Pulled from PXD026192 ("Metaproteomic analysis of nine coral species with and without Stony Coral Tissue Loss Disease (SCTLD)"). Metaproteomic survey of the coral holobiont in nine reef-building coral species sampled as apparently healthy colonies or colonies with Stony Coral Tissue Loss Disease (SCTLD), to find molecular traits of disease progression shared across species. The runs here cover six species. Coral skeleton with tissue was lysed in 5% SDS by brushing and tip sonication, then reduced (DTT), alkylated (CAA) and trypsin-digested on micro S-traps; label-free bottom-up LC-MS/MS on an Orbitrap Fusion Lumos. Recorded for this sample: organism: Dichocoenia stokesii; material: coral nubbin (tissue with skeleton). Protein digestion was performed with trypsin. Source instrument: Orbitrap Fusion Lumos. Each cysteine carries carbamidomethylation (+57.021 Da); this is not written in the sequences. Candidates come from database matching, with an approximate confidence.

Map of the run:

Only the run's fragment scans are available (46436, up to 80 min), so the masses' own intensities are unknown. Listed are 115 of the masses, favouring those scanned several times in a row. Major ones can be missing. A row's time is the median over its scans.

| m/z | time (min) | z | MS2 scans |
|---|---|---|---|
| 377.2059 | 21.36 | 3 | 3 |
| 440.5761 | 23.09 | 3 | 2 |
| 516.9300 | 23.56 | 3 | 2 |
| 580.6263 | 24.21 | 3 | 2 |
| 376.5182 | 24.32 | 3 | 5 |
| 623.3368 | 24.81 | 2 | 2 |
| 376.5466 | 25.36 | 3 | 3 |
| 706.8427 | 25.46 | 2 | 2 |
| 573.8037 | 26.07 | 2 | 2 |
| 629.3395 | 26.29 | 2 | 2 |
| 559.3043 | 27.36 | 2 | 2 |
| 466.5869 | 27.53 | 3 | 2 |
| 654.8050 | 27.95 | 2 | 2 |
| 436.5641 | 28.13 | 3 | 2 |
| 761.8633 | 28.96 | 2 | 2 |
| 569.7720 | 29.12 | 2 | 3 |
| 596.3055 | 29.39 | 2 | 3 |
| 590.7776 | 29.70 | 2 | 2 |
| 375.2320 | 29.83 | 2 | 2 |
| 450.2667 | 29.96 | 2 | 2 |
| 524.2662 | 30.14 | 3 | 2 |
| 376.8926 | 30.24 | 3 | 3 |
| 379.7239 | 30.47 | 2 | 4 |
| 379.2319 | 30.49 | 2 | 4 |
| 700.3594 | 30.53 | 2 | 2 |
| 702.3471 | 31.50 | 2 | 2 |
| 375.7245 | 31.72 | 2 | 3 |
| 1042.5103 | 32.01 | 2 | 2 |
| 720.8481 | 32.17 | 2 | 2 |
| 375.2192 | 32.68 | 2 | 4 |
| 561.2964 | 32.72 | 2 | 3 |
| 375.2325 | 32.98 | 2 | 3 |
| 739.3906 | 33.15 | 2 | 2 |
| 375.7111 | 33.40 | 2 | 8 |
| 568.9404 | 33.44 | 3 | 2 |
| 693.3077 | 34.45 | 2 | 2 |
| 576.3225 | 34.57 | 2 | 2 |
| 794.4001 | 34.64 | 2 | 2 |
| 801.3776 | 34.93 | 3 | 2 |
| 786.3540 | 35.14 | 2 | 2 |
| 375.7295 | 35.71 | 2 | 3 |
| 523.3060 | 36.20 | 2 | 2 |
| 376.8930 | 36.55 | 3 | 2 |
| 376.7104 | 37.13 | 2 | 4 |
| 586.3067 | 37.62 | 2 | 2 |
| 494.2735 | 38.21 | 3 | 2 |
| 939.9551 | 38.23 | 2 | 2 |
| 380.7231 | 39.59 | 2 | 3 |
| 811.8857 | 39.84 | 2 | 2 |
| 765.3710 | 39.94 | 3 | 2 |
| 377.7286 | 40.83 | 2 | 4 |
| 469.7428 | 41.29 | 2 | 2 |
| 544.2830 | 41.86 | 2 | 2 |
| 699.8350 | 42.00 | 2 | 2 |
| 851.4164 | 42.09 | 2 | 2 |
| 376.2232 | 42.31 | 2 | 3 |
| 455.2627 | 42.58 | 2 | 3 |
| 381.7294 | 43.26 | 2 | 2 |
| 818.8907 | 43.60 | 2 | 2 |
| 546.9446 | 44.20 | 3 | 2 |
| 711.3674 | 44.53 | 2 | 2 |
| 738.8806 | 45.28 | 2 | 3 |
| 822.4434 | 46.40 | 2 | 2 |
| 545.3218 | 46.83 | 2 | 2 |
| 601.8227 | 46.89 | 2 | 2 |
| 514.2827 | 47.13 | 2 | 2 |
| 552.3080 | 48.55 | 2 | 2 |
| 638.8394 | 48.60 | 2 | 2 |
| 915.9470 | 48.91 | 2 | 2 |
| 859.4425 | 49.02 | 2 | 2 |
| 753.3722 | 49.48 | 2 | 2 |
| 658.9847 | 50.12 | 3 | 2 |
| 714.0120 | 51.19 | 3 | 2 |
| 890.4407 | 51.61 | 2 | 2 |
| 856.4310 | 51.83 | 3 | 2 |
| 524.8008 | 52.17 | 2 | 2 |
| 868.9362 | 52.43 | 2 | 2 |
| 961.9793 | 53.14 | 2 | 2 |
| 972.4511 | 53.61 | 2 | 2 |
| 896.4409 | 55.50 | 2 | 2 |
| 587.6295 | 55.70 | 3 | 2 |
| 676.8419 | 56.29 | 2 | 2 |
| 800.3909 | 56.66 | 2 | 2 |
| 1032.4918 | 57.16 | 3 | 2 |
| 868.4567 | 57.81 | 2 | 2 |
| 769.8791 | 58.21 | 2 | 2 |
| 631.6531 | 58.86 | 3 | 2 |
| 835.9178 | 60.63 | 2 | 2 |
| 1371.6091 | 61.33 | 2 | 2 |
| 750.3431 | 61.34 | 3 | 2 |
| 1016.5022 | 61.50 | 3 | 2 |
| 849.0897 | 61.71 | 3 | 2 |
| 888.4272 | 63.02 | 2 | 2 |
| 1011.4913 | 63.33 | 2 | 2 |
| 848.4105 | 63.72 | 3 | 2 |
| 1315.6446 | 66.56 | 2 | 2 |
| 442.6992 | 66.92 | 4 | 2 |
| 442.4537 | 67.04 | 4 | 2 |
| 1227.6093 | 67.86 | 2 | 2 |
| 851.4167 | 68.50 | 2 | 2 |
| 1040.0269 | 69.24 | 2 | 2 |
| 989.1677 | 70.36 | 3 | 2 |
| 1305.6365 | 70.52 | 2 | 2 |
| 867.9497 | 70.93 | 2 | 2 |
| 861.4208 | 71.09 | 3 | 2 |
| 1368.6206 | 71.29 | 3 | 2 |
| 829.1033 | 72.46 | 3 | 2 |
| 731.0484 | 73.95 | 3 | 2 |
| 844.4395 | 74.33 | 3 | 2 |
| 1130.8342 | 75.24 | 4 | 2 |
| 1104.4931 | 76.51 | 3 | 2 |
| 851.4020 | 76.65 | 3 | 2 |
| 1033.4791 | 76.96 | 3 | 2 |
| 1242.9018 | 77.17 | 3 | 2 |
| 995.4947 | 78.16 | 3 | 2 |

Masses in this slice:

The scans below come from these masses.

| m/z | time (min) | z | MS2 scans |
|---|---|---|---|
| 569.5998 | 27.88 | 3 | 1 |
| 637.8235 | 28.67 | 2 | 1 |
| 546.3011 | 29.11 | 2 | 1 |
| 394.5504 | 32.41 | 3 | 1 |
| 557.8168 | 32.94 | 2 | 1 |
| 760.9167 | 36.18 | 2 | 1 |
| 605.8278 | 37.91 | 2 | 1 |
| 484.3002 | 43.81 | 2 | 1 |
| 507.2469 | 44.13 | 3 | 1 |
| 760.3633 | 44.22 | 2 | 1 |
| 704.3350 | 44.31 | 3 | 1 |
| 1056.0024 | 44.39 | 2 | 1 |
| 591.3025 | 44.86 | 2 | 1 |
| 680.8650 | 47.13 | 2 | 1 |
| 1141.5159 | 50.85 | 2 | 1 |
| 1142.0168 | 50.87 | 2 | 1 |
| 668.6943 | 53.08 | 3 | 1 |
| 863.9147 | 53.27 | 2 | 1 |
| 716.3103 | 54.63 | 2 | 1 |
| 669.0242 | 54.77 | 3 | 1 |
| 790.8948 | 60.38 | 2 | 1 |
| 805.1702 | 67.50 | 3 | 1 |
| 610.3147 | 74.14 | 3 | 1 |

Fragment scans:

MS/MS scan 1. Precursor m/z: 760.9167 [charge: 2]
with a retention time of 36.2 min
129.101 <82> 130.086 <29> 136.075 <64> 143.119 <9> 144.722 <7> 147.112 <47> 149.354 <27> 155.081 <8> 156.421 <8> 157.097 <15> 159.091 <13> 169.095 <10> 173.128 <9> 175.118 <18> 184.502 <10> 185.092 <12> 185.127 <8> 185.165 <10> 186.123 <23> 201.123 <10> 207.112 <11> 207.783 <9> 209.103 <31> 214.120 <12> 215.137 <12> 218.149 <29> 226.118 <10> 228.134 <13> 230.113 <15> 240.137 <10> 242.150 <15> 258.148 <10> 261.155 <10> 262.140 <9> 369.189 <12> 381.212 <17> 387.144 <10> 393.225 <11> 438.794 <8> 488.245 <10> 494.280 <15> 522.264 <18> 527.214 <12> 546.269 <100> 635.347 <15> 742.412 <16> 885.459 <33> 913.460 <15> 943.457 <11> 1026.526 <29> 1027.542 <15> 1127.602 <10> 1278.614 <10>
Candidate peptides:
1. GVVHTQAGYLLYAK isolated at M+1: 99%
Explained peaks:
  129.101 a2
  130.086 y1-NH3
  136.075 immonium Y
  147.112 y1
  157.097 b2
  201.123 y2-NH3
  218.149 y2
  381.212 y3
  393.225 b4
  494.280 b5
  885.459 a9
  913.460 b9
  1026.526 b10
  1127.602 y10

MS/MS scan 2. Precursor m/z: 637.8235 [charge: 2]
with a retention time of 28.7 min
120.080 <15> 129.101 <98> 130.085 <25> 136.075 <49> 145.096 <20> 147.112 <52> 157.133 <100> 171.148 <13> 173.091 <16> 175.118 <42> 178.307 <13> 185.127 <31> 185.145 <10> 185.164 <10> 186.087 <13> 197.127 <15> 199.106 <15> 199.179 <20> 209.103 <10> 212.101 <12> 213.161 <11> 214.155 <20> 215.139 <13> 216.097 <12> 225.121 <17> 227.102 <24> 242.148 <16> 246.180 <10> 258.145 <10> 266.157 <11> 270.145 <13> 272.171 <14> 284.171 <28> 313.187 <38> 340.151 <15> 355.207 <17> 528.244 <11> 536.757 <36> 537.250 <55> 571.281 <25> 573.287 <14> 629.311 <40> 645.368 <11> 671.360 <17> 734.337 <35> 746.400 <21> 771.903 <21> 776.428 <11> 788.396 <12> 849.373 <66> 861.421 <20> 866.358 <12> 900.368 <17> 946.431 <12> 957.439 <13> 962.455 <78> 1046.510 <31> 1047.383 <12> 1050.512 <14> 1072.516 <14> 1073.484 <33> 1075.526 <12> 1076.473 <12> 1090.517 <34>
Candidate peptides:
1. AIQLDYSEAHK: 99%
Explained peaks:
  129.101 y1-H2O
  130.085 y1-NH3
  136.075 immonium Y
  147.112 y1
  157.133 a2
  185.127 b2
  209.103 int(AH)
  214.155 int(IQ-CO)
  242.148 int(IQ)
  284.171 y2
  313.187 b3
  355.207 y3
  536.757 y9-H2O²⁺
  537.250 y9-NH3²⁺
  571.281 y5
  629.311 p-NH3²⁺
  734.337 y6
  849.373 y7
  962.455 y8
  1072.516 y9-H2O
  1073.484 y9-NH3
  1090.517 y9

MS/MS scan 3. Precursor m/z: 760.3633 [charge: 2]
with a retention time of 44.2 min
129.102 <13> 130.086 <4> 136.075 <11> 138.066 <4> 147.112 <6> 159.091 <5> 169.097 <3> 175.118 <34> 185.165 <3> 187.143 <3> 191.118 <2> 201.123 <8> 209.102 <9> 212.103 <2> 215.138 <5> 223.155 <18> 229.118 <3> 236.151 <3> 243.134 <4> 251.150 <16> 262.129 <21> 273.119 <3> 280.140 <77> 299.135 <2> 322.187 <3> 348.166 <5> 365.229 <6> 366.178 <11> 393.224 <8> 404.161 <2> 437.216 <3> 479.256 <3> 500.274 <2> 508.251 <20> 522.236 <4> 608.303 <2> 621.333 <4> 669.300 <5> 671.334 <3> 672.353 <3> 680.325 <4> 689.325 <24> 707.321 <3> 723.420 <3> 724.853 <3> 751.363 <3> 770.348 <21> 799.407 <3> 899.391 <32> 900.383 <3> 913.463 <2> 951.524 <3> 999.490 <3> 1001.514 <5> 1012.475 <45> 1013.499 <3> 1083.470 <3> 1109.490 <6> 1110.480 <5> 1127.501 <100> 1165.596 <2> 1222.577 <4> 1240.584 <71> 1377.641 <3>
Candidate peptides:
1. AAHLDIETFTMDR: 99%
Explained peaks:
  175.118 y1
  201.123 int(LD-CO)
  209.102 int(AH)
  215.138 int(IE-CO)
  223.155 int(HL-CO)
  229.118 int(LD)
  243.134 int(IE)
  251.150 int(HL)
  262.129 b3-H2O
  273.119 y2-NH3
  280.140 b3
  322.187 int(AHL)
  365.229 a4
  366.178 int(HLD)
  393.224 b4
  404.161 y3-NH3
  437.216 int(AHLD)
  508.251 b5
  522.236 y4
  621.333 b6
  669.300 y5
  680.325 y11-H2O²⁺
  689.325 y11²⁺
  751.363 p-H2O²⁺
  770.348 y6
  899.391 y7
  1012.475 y8
  1109.490 y9-H2O
  1110.480 y9-NH3
  1127.501 y9
  1222.577 y10-H2O
  1240.584 y10
  1377.641 y11

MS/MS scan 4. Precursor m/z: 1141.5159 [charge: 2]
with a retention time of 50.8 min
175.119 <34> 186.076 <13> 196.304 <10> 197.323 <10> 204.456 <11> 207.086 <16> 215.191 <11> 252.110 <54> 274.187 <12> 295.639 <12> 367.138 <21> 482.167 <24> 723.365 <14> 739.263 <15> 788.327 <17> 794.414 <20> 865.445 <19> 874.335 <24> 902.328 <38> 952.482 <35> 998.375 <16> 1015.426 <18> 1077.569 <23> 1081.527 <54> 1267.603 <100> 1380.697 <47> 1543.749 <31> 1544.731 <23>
Candidate peptides:
1. HNDDEQYLWQ[Deamidated]SAAGGSFTVR: 99%
Explained peaks:
  175.119 y1
  252.110 b2
  274.187 y2
  367.138 b3
  482.167 b4
  739.263 b6
  794.414 y8
  865.445 y9
  874.335 a7
  902.328 b7
  952.482 y10
  998.375 b8-NH3
  1081.527 y11
  1267.603 y12
  1380.697 y13
  1543.749 y14

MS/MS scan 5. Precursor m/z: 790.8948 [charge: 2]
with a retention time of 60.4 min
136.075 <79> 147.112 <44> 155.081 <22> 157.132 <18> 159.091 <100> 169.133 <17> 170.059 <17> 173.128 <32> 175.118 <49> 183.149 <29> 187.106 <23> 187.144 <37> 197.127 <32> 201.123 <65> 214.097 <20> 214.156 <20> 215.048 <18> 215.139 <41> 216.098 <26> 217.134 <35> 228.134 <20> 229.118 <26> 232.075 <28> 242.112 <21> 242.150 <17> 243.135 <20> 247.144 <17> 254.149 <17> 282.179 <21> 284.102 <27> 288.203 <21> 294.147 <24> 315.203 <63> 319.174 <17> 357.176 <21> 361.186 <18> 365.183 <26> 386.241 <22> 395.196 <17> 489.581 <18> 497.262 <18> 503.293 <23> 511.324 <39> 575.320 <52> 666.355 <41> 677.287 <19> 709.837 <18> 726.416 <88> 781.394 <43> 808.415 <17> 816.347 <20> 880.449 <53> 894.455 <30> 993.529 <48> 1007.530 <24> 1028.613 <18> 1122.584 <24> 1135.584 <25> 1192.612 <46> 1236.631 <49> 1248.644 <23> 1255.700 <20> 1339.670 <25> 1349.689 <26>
Candidate peptides:
1. ACLNELVDYIASGR: 99%
Explained peaks:
  136.075 immonium Y
  175.118 y1
  216.098 int(ASG)
  232.075 b2
  319.174 y3
  357.176 int(LNE)
  497.262 y9²⁺
  503.293 y5
  666.355 y6
  781.394 y7
  880.449 y8
  993.529 y9
  1122.584 y10
  1236.631 y11
  1349.689 y12

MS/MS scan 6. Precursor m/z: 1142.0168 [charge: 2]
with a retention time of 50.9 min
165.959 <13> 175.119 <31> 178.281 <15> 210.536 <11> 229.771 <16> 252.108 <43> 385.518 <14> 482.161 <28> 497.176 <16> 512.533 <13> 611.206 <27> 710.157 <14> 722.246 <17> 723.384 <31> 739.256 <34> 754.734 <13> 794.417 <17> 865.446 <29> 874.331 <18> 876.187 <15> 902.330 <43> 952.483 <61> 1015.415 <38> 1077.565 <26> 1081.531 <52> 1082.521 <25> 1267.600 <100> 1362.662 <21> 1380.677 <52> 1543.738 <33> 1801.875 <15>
Candidate peptides:
1. HNDDEQYLWQ[Deamidated]SAAGGSFTVR isolated at M+1: 90%
Explained peaks:
  175.119 y1
  252.108 b2
  482.161 b4
  611.206 b5
  722.246 b6-NH3
  723.384 y7
  739.256 b6
  794.417 y8
  865.446 y9
  874.331 a7
  902.330 b7
  952.483 y10
  1015.415 b8
  1081.531 y11
  1267.600 y12
  1362.662 y13-H2O
  1380.677 y13
  1543.738 y14

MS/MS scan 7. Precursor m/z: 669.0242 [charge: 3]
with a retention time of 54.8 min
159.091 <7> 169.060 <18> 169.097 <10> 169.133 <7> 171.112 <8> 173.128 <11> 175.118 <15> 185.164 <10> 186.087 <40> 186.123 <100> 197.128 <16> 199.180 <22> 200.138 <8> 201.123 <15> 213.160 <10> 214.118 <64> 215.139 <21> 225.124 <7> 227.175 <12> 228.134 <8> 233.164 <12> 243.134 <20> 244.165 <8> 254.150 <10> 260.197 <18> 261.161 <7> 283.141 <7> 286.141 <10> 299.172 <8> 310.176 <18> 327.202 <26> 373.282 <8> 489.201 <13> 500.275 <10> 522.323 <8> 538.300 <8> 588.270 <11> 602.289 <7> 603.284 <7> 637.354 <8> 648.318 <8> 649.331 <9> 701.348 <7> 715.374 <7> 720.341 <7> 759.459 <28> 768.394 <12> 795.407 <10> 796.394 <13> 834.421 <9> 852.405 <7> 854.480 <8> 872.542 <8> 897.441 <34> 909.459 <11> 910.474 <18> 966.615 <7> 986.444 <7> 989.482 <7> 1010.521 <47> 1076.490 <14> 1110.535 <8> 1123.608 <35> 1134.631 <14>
Candidate peptides:
1. GQLEEEGKDFLGN[Deamidated]TLIIK: 85%
2. another sequence or form: 15%
Explained peaks:
  169.060 b2-NH3
  186.087 b2
  260.197 y2
  299.172 b3
  373.282 y3
  759.459 y7
  872.542 y8
  910.474 y16²⁺
  986.444 b9
  1134.631 y10

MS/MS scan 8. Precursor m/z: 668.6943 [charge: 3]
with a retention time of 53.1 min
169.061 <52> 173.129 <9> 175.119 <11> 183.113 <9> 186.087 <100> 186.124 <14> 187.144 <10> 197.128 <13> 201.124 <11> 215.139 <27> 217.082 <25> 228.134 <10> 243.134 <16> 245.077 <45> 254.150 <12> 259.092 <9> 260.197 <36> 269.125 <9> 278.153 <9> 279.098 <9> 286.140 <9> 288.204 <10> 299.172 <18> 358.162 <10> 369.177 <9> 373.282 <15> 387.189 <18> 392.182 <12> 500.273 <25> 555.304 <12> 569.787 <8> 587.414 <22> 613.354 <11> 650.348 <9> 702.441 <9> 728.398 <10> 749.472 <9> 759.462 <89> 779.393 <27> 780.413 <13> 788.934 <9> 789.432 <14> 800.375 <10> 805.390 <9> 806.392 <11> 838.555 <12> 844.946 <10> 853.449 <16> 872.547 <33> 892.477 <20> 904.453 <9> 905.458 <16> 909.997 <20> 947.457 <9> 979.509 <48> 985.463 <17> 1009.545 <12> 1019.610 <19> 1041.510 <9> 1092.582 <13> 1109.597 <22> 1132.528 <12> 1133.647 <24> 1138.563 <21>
Against scan 7, this peptide measures about 0.99 Da lighter. Shared peaks include that scan's b2, b3, y2 and y3. Moved by the same mass, divided by the ion's charge: that scan's y10 to 1133.647, y16²⁺ to 909.997.
Candidate peptides:
1. GQLEEEGKDFLGNTLIIK: 90%
Explained peaks:
  169.061 b2-NH3
  186.087 b2
  187.144 y3²⁺
  260.197 y2
  299.172 b3
  373.282 y3
  587.414 y5
  780.413 y14-NH3²⁺
  788.934 y14²⁺
  789.432 y14²⁺ isotope
  844.946 y15-NH3²⁺
  853.449 y15²⁺
  909.997 y16²⁺
  1133.647 y10

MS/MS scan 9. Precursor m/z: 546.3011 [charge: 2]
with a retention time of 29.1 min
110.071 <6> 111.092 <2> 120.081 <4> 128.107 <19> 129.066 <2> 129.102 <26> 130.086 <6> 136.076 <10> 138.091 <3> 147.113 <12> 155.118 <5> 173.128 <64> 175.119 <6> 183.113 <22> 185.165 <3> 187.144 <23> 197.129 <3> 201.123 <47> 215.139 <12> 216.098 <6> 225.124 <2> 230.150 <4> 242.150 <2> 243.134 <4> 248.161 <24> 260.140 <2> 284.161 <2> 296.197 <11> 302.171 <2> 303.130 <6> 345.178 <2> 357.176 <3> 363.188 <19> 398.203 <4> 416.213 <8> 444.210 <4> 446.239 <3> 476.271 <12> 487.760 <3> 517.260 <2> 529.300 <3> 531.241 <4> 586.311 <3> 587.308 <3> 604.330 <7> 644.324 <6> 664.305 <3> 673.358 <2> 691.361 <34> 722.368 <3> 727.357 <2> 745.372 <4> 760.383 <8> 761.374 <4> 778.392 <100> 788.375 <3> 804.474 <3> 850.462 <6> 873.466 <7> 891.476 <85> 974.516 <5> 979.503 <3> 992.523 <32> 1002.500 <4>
Candidate peptides:
1. VTLSSQIDTK: 99%
Explained peaks:
  129.102 y1-H2O
  130.086 y1-NH3
  147.113 y1
  173.128 a2
  183.113 b2-H2O
  187.144 int(TL-CO)
  197.129 int(TL-H2O)
  201.123 b2
  215.139 int(TL)
  216.098 int(SQ)
  230.150 y2-H2O
  242.150 int(QI)
  248.161 y2
  284.161 int(TLS-H2O)
  296.197 b3-H2O
  302.171 int(TLS)
  303.130 int(SSQ)
  345.178 y3-H2O
  357.176 int(QID)
  363.188 y3
  416.213 int(LSSQ)
  444.210 int(SQID)
  446.239 y8²⁺
  476.271 y4
  487.760 y9-H2O²⁺
  587.308 y5-NH3
  604.330 y5
  691.361 y6
  760.383 y7-H2O
  761.374 y7-NH3
  778.392 y7
  873.466 y8-H2O
  891.476 y8
  974.516 y9-H2O
  992.523 y9

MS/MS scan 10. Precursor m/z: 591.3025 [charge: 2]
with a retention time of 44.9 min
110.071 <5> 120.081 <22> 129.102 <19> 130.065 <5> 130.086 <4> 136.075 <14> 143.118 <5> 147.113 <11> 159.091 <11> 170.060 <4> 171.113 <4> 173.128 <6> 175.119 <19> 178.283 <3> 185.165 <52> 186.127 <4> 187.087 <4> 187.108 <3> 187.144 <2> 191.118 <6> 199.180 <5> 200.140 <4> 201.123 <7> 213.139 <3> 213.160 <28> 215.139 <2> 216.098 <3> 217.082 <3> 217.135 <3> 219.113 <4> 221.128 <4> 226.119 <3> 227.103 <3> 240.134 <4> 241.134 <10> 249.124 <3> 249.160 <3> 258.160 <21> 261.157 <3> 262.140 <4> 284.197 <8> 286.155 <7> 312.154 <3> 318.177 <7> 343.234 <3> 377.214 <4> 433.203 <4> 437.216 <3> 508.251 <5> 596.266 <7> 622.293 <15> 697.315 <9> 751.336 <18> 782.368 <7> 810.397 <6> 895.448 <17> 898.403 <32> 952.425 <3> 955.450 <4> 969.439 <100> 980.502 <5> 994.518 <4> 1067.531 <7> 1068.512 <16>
Candidate peptides:
1. IVAFENAFDR: 99%
Explained peaks:
  120.081 immonium F
  143.118 int(VA-CO)
  171.113 int(VA)
  175.119 y1
  185.165 a2
  191.118 int(AF-CO)
  213.160 b2
  219.113 int(AF)
  284.197 b3
  437.216 y3
  508.251 y4
  622.293 y5
  751.336 y6
  898.403 y7
  969.439 y8
  1068.512 y9

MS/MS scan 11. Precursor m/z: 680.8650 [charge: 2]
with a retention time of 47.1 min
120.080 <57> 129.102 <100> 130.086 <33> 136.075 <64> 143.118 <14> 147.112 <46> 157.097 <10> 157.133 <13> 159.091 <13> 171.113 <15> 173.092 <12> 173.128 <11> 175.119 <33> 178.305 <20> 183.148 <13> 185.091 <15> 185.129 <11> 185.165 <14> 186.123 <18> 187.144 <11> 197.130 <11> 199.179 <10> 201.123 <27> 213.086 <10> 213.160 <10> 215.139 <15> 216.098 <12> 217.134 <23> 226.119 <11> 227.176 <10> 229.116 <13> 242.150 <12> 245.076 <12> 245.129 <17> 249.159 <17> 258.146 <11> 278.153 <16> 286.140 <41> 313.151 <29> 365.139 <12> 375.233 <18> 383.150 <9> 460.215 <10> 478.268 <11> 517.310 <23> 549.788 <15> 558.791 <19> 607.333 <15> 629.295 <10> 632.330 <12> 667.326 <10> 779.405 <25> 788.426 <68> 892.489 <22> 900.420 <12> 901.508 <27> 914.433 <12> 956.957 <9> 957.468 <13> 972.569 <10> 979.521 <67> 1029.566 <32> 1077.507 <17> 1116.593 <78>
Candidate peptides:
1. FPSGAIGQIDLSR: 99%
Explained peaks:
  120.080 immonium F
  175.119 y1
  216.098 int(SGA)
  217.134 a2
  242.150 int(GAI)
  245.129 b2
  313.151 int(PSGA)
  375.233 y3
  460.215 b5
  478.268 y9-NH3²⁺
  549.788 y11-H2O²⁺
  607.333 y12²⁺
  788.426 y7
  901.508 y8
  1029.566 y10
  1116.593 y11

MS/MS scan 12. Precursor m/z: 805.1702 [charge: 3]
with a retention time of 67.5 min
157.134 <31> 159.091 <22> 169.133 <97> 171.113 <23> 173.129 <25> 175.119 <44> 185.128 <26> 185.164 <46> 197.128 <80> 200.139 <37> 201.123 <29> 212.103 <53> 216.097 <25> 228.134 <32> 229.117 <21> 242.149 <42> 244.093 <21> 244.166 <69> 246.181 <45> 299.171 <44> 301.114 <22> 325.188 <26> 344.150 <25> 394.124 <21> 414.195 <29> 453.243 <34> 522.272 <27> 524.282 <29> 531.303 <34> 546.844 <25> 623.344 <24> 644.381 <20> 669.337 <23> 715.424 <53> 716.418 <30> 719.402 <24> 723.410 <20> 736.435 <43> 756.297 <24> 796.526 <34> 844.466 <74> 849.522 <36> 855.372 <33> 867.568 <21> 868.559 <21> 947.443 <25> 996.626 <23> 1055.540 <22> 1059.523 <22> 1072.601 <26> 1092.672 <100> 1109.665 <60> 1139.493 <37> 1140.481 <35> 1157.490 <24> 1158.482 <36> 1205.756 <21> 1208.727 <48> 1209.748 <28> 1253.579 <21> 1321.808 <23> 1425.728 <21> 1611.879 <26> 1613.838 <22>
Candidate peptides:
1. KLLAGVTIAQGGVLPNIQAVLLPK: 85%
2. another sequence or form: 15%
Explained peaks:
  169.133 b3-H2O²⁺
  228.134 int(AGV)
  242.149 int(LAG)
  244.166 y2
  299.171 int(QAV)
  325.188 int(LPN)
  453.243 int(PNIQ)
  524.282 int(PNIQA)
  546.844 y10²⁺
  796.526 b8
  867.568 b9
  1092.672 y10
  1109.665 b12
  1205.756 y11
  1208.727 b13
  1321.808 b14

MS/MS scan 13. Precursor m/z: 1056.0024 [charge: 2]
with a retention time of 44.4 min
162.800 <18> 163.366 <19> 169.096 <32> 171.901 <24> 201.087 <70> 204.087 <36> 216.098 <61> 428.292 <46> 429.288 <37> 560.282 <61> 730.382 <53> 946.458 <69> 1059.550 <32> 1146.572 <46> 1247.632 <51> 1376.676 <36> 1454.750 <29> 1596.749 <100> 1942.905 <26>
Candidate peptides:
1. EAVNTGYETSLSEGLHFEK: 99%
Explained peaks:
  201.087 b2
  216.098 int(NT)
  560.282 y4
  730.382 y6
  946.458 y8
  1059.550 y9
  1146.572 y10
  1247.632 y11
  1376.676 y12
  1596.749 y14

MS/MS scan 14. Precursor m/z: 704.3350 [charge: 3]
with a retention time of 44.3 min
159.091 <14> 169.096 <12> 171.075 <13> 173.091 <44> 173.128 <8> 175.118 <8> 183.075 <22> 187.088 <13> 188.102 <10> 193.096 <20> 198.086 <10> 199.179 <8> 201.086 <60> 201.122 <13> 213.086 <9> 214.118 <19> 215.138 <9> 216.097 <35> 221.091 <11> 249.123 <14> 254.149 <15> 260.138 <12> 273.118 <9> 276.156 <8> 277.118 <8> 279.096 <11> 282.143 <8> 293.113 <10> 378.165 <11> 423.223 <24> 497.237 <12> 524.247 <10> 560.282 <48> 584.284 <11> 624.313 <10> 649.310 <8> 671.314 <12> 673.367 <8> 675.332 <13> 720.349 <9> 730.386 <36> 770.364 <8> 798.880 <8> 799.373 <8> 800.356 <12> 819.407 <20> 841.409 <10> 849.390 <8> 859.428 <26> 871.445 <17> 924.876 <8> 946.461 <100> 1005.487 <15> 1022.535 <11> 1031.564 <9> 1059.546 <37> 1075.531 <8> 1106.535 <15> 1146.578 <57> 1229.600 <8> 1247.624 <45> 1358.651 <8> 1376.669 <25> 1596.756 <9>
The same neutral mass as scan 13, at another charge and at about the same time. Recurring here: scan 13's y4, y6, y8, y9, y10, y11, y12 and y14.
Candidate peptides:
1. EAVNTGYETSLSEGLHFEK: 99%
Explained peaks:
  173.091 a2
  173.128 int(SL-CO)
  183.075 b2-H2O
  188.102 int(NT-CO)
  193.096 int(GY-CO)
  198.086 int(NT-H2O)
  201.086 b2
  201.122 int(SL)
  214.118 int(VN)
  216.097 int(NT)
  221.091 int(GY)
  249.123 int(FE-CO)
  273.118 int(NTG)
  276.156 y2
  277.118 int(FE)
  282.143 b3-H2O
  293.113 int(YE)
  423.223 y3
  497.237 b5-H2O
  560.282 y4
  624.313 y11²⁺
  673.367 y5
  730.386 y6
  770.364 y13²⁺
  798.880 y14²⁺
  841.409 y7-H2O
  859.428 y7
  946.461 y8
  1059.546 y9
  1146.578 y10
  1229.600 y11-H2O
  1247.624 y11
  1358.651 y12-H2O
  1376.669 y12
  1596.756 y14

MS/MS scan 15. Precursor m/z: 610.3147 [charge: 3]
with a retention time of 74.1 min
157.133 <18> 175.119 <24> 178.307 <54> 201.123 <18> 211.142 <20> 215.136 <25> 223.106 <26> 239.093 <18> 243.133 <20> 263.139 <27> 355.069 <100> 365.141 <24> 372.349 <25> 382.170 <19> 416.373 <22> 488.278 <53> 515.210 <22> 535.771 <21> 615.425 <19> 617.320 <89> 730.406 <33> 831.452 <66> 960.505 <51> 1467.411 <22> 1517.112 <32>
Candidate peptides:
1. ENVGDLIQETLEALER: 90%
Explained peaks:
  175.119 y1
  215.136 int(TL)
  243.133 int(LE)
  382.170 b4-H2O
  488.278 y4
  515.210 b5
  535.771 y9-H2O²⁺
  617.320 y5
  730.406 y6
  831.452 y7
  960.505 y8

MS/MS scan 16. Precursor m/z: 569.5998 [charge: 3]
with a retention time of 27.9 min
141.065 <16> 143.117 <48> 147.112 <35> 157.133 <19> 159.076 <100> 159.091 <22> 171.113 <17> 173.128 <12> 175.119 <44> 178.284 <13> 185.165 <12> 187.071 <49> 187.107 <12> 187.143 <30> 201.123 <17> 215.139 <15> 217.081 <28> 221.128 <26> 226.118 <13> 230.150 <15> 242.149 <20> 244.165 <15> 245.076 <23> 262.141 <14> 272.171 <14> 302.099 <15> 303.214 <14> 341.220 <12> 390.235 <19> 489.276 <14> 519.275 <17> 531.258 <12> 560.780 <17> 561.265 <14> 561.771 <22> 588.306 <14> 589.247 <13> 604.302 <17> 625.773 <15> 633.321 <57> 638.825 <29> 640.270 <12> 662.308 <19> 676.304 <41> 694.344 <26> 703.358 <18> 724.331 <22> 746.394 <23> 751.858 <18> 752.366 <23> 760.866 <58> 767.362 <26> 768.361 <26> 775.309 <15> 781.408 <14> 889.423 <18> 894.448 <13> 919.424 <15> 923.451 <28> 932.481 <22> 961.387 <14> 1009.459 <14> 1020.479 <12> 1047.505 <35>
Candidate peptides:
1. DADETKN[Deamidated]WINEKDK: 99%
Explained peaks:
  147.112 y1
  159.076 a2
  159.091 immonium W
  187.071 b2
  187.107 y3-NH3²⁺
  217.081 int(DE-CO)
  230.150 int(TK)
  245.076 int(DE)
  262.141 y2
  302.099 b3
  390.235 y3
  519.275 y4
  531.258 y13³⁺
  588.306 y9²⁺
  633.321 y5
  638.825 y10²⁺
  694.344 y11-H2O²⁺
  703.358 y11²⁺
  746.394 y6
  751.858 y12-H2O²⁺
  752.366 y12-NH3²⁺
  760.866 y12²⁺
  775.309 b7
  932.481 y7
  961.387 b8
  1047.505 y8

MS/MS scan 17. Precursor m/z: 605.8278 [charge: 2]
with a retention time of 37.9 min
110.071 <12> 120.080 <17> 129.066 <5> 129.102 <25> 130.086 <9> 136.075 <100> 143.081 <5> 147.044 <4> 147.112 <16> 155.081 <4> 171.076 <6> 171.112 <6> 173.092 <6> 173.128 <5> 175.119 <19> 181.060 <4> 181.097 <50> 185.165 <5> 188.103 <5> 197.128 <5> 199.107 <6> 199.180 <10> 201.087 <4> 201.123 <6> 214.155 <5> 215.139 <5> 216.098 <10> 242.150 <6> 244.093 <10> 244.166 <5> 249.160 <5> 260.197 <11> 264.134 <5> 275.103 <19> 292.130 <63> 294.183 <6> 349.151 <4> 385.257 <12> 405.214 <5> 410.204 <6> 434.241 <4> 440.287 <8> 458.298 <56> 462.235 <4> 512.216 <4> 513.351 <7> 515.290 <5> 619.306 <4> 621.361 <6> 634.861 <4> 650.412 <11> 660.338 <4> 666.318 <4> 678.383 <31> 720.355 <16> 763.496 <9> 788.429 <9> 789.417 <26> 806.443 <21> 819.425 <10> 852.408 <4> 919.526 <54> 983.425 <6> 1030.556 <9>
Candidate peptides:
1. YQIQGYPTIK: 99%
Explained peaks:
  129.102 y1-H2O
  130.086 y1-NH3
  136.075 immonium Y
  147.112 y1
  171.112 int(PT-CO)
  181.097 int(PT-H2O)
  197.128 int(TI-H2O)
  199.107 int(PT)
  214.155 int(QI-CO)
  215.139 int(TI)
  242.150 int(QI)
  260.197 y2
  264.134 a2
  275.103 b2-NH3
  292.130 b2
  349.151 int(QGY)
  405.214 b3
  440.287 y4-H2O
  458.298 y4
  462.235 int(IQGY)
  515.290 y9-H2O²⁺
  621.361 y5
  678.383 y6
  788.429 y7-H2O
  789.417 y7-NH3
  806.443 y7
  919.526 y8
  1030.556 y9-NH3

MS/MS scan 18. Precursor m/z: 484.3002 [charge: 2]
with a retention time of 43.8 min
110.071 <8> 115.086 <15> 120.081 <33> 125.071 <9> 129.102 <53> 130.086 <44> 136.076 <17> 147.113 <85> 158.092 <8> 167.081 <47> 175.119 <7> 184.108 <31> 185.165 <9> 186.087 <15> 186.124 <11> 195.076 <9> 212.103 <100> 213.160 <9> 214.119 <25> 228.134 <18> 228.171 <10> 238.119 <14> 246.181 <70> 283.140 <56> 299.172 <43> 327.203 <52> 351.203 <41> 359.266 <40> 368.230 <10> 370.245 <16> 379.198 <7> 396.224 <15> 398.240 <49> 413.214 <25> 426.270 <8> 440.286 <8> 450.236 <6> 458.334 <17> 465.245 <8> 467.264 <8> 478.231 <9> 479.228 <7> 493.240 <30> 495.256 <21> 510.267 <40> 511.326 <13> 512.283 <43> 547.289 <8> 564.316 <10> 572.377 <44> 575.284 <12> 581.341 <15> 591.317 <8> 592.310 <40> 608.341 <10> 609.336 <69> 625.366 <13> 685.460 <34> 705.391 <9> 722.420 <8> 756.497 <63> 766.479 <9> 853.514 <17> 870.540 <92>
Candidate peptides:
1. PNALNIVVK: 70%
2. PNALNVIVK: 30%
Two adjacent residues could be the other way round.
Explained peaks under the best match:
  129.102 y1-H2O
  130.086 y1-NH3
  147.113 y1
  158.092 int(NA-CO)
  184.108 a2
  185.165 int(IV-CO)
  186.087 int(NA)
  195.076 b2-NH3
  212.103 b2
  213.160 int(IV)
  228.134 int(LN)
  228.171 y2-H2O
  246.181 y2
  283.140 b3
  299.172 int(NAL)
  327.203 int(NIV)
  368.230 a4
  379.198 b4-NH3
  396.224 b4
  413.214 int(NALN)
  426.270 int(NIVV)
  440.286 int(LNIV)
  458.334 y4
  493.240 b5-NH3
  510.267 b5
  572.377 y5
  685.460 y6
  705.391 b7-NH3
  722.420 b7
  756.497 y7
  853.514 y8-NH3
  870.540 y8

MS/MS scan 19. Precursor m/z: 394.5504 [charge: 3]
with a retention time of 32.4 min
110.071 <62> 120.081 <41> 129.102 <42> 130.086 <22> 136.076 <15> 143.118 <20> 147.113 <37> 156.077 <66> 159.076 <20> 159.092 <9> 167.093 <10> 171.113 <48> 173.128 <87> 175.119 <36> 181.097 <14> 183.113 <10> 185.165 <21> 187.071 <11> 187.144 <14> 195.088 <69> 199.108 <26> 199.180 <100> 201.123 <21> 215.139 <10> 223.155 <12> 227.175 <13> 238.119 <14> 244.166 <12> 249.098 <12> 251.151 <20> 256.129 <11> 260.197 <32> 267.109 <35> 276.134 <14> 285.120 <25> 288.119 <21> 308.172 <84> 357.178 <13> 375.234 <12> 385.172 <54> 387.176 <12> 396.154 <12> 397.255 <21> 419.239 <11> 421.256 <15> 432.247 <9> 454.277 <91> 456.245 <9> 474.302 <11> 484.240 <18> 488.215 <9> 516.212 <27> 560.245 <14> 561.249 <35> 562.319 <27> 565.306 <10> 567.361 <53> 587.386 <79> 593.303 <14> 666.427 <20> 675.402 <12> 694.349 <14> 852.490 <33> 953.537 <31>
Candidate peptides:
1. MPTGEVLGHIK: 99%
Explained peaks:
  110.071 immonium H
  129.102 y1-H2O
  130.086 y1-NH3
  147.113 y1
  238.119 int(PTG-H2O)
  256.129 int(PTG)
  260.197 y2
  288.119 int(TGE)
  308.172 int(LGH)
  385.172 int(PTGE)
  397.255 y3
  421.256 int(LGHI)
  454.277 y4
  484.240 int(PTGEV)
  488.215 a5
  516.212 b5
  567.361 y5
  666.427 y6
  852.490 y8
  953.537 y9

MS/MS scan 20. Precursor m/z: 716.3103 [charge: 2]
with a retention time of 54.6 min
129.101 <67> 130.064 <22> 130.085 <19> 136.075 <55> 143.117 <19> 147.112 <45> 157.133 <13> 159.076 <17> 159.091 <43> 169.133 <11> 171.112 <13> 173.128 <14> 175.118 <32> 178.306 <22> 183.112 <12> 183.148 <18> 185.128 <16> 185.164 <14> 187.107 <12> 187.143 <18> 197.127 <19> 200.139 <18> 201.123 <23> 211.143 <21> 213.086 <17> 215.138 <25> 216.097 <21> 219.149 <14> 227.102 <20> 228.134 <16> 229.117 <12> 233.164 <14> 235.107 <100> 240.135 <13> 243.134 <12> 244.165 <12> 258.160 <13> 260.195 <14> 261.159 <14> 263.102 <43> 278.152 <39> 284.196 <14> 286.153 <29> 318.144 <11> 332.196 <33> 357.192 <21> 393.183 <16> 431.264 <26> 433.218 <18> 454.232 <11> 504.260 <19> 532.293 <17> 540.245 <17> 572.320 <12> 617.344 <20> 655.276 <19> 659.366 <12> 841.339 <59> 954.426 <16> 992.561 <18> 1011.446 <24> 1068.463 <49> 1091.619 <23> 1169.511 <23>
Candidate peptides:
1. DFTGGLGEDFDMK: 99%
Explained peaks:
  129.101 y1-H2O
  130.085 y1-NH3
  147.112 y1
  216.097 int(TGG)
  228.134 int(GGL)
  235.107 a2
  263.102 b2
  278.152 y2
  393.183 y3
  540.245 y4
  655.276 y5
  841.339 y7
  954.426 y8
  1011.446 y9
  1068.463 y10
  1169.511 y11

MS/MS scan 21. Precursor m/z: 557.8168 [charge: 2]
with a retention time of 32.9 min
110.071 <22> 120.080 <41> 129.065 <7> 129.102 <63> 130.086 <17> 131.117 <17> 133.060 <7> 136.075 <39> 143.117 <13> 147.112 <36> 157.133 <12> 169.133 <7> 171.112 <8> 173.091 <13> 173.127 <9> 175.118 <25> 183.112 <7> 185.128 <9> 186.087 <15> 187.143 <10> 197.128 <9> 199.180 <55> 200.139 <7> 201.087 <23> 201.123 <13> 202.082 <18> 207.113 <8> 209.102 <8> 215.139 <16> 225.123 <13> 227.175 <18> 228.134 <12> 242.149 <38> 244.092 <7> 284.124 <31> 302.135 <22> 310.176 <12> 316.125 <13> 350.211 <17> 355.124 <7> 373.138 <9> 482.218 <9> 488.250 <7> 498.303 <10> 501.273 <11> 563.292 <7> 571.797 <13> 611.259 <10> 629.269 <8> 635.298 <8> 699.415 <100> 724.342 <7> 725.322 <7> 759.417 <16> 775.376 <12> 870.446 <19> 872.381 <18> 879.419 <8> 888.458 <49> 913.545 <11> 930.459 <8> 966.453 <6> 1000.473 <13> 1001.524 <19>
Candidate peptides:
1. LLENFHTIK: 85%
2. another sequence or form: 15%
Explained peaks:
  110.071 immonium H
  120.080 immonium F
  129.102 y1-H2O
  130.086 y1-NH3
  147.112 y1
  199.180 a2
  227.175 b2
  498.303 y4
  501.273 y8²⁺
  759.417 y6
  870.446 y7-H2O
  888.458 y7

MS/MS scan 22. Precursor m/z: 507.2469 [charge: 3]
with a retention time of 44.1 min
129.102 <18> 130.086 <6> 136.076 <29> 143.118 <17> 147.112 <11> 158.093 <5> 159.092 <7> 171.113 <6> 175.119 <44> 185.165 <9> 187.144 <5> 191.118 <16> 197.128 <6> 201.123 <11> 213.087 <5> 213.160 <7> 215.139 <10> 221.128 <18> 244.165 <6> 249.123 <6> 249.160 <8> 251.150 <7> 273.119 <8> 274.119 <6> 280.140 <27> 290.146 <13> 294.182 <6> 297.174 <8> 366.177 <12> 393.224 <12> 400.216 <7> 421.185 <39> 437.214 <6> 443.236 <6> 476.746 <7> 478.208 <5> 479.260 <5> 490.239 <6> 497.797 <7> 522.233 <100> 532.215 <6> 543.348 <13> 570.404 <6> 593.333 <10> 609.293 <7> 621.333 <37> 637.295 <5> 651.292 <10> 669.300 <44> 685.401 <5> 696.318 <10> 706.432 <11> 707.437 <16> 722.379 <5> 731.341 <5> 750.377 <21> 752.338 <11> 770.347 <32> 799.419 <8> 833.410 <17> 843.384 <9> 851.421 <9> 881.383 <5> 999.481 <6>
The same neutral mass as scan 3, in a different charge state and at about the same time. Shared peaks include that scan's b3, b4, b6, y1, y4, y5 and y6.
Candidate peptides:
1. AAHLDIETFTMDR: 99%
Explained peaks:
  158.093 y1-NH3
  175.119 y1
  221.128 int(TF-CO)
  249.123 int(TF)
  251.150 int(HL)
  273.119 y2-NH3
  280.140 b3
  290.146 y2
  366.177 int(HLD)
  393.224 b4
  421.185 y3
  437.214 int(AHLD)
  479.260 int(HLDI)
  490.239 b5-H2O
  522.233 y4
  621.333 b6
  651.292 y5-H2O
  669.300 y5
  722.379 a7
  750.377 b7
  752.338 y6-H2O
  770.347 y6
  833.410 b8-H2O
  851.421 b8
  881.383 y7-H2O

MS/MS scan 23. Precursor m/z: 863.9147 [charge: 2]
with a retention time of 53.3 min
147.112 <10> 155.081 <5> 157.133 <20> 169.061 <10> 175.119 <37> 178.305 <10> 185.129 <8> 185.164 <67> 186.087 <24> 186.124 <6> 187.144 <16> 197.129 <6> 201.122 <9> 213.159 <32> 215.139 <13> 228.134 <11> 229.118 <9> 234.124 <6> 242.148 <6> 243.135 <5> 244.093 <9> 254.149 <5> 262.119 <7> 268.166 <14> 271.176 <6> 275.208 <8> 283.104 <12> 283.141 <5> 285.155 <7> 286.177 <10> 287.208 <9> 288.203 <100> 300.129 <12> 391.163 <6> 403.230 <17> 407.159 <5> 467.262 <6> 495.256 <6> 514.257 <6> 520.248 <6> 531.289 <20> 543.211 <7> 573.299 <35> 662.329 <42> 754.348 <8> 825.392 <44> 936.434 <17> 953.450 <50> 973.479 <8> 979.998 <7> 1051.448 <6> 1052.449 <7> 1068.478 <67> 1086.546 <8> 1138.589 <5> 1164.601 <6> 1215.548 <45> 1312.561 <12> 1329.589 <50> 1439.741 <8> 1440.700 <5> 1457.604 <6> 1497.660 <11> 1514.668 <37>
Candidate peptides:
1. LVGQNFDQYMQDLR: 99%
Explained peaks:
  175.119 y1
  185.164 a2
  186.087 int(GQ)
  201.122 int(DL-CO)
  213.159 b2
  229.118 int(DL)
  234.124 int(NF-CO)
  244.093 int(DQ)
  262.119 int(NF)
  271.176 y2-NH3
  285.155 int(VGQ)
  288.203 y2
  300.129 int(GQN)
  391.163 int(FDQ)
  403.230 y3
  407.159 int(DQY)
  495.256 b5-NH3
  514.257 y4-NH3
  531.289 y4
  662.329 y5
  825.392 y6
  953.450 y7
  1051.448 y8-NH3
  1052.449 y8-NH3 isotope
  1068.478 y8
  1215.548 y9
  1312.561 y10-NH3
  1329.589 y10
  1514.668 y12

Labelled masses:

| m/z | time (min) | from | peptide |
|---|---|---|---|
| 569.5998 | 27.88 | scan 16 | DADETKN[Deamidated]WINEKDK |
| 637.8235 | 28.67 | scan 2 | AIQLDYSEAHK |
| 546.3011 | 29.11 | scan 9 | VTLSSQIDTK |
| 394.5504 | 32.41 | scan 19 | MPTGEVLGHIK |
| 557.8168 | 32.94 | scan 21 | LLENFHTIK |
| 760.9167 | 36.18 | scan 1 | GVVHTQAGYLLYAK isolated at M+1 |
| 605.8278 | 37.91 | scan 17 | YQIQGYPTIK |
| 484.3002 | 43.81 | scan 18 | PNALNIVVK (uncertain) |
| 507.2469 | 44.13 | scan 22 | AAHLDIETFTMDR |
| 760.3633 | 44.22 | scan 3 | AAHLDIETFTMDR |
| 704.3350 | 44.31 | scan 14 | EAVNTGYETSLSEGLHFEK |
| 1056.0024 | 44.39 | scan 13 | EAVNTGYETSLSEGLHFEK |
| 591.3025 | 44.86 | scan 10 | IVAFENAFDR |
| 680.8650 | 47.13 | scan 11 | FPSGAIGQIDLSR |
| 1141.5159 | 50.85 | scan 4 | HNDDEQYLWQ[Deamidated]SAAGGSFTVR |
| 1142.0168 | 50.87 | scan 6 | HNDDEQYLWQ[Deamidated]SAAGGSFTVR isolated at M+1 |
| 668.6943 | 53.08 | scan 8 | GQLEEEGKDFLGNTLIIK |
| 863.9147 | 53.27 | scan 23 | LVGQNFDQYMQDLR |
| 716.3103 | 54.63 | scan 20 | DFTGGLGEDFDMK |
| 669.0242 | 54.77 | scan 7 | GQLEEEGKDFLGN[Deamidated]TLIIK |
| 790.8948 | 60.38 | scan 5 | ACLNELVDYIASGR |
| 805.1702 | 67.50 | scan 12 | KLLAGVTIAQGGVLPNIQAVLLPK |
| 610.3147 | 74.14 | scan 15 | ENVGDLIQETLEALER |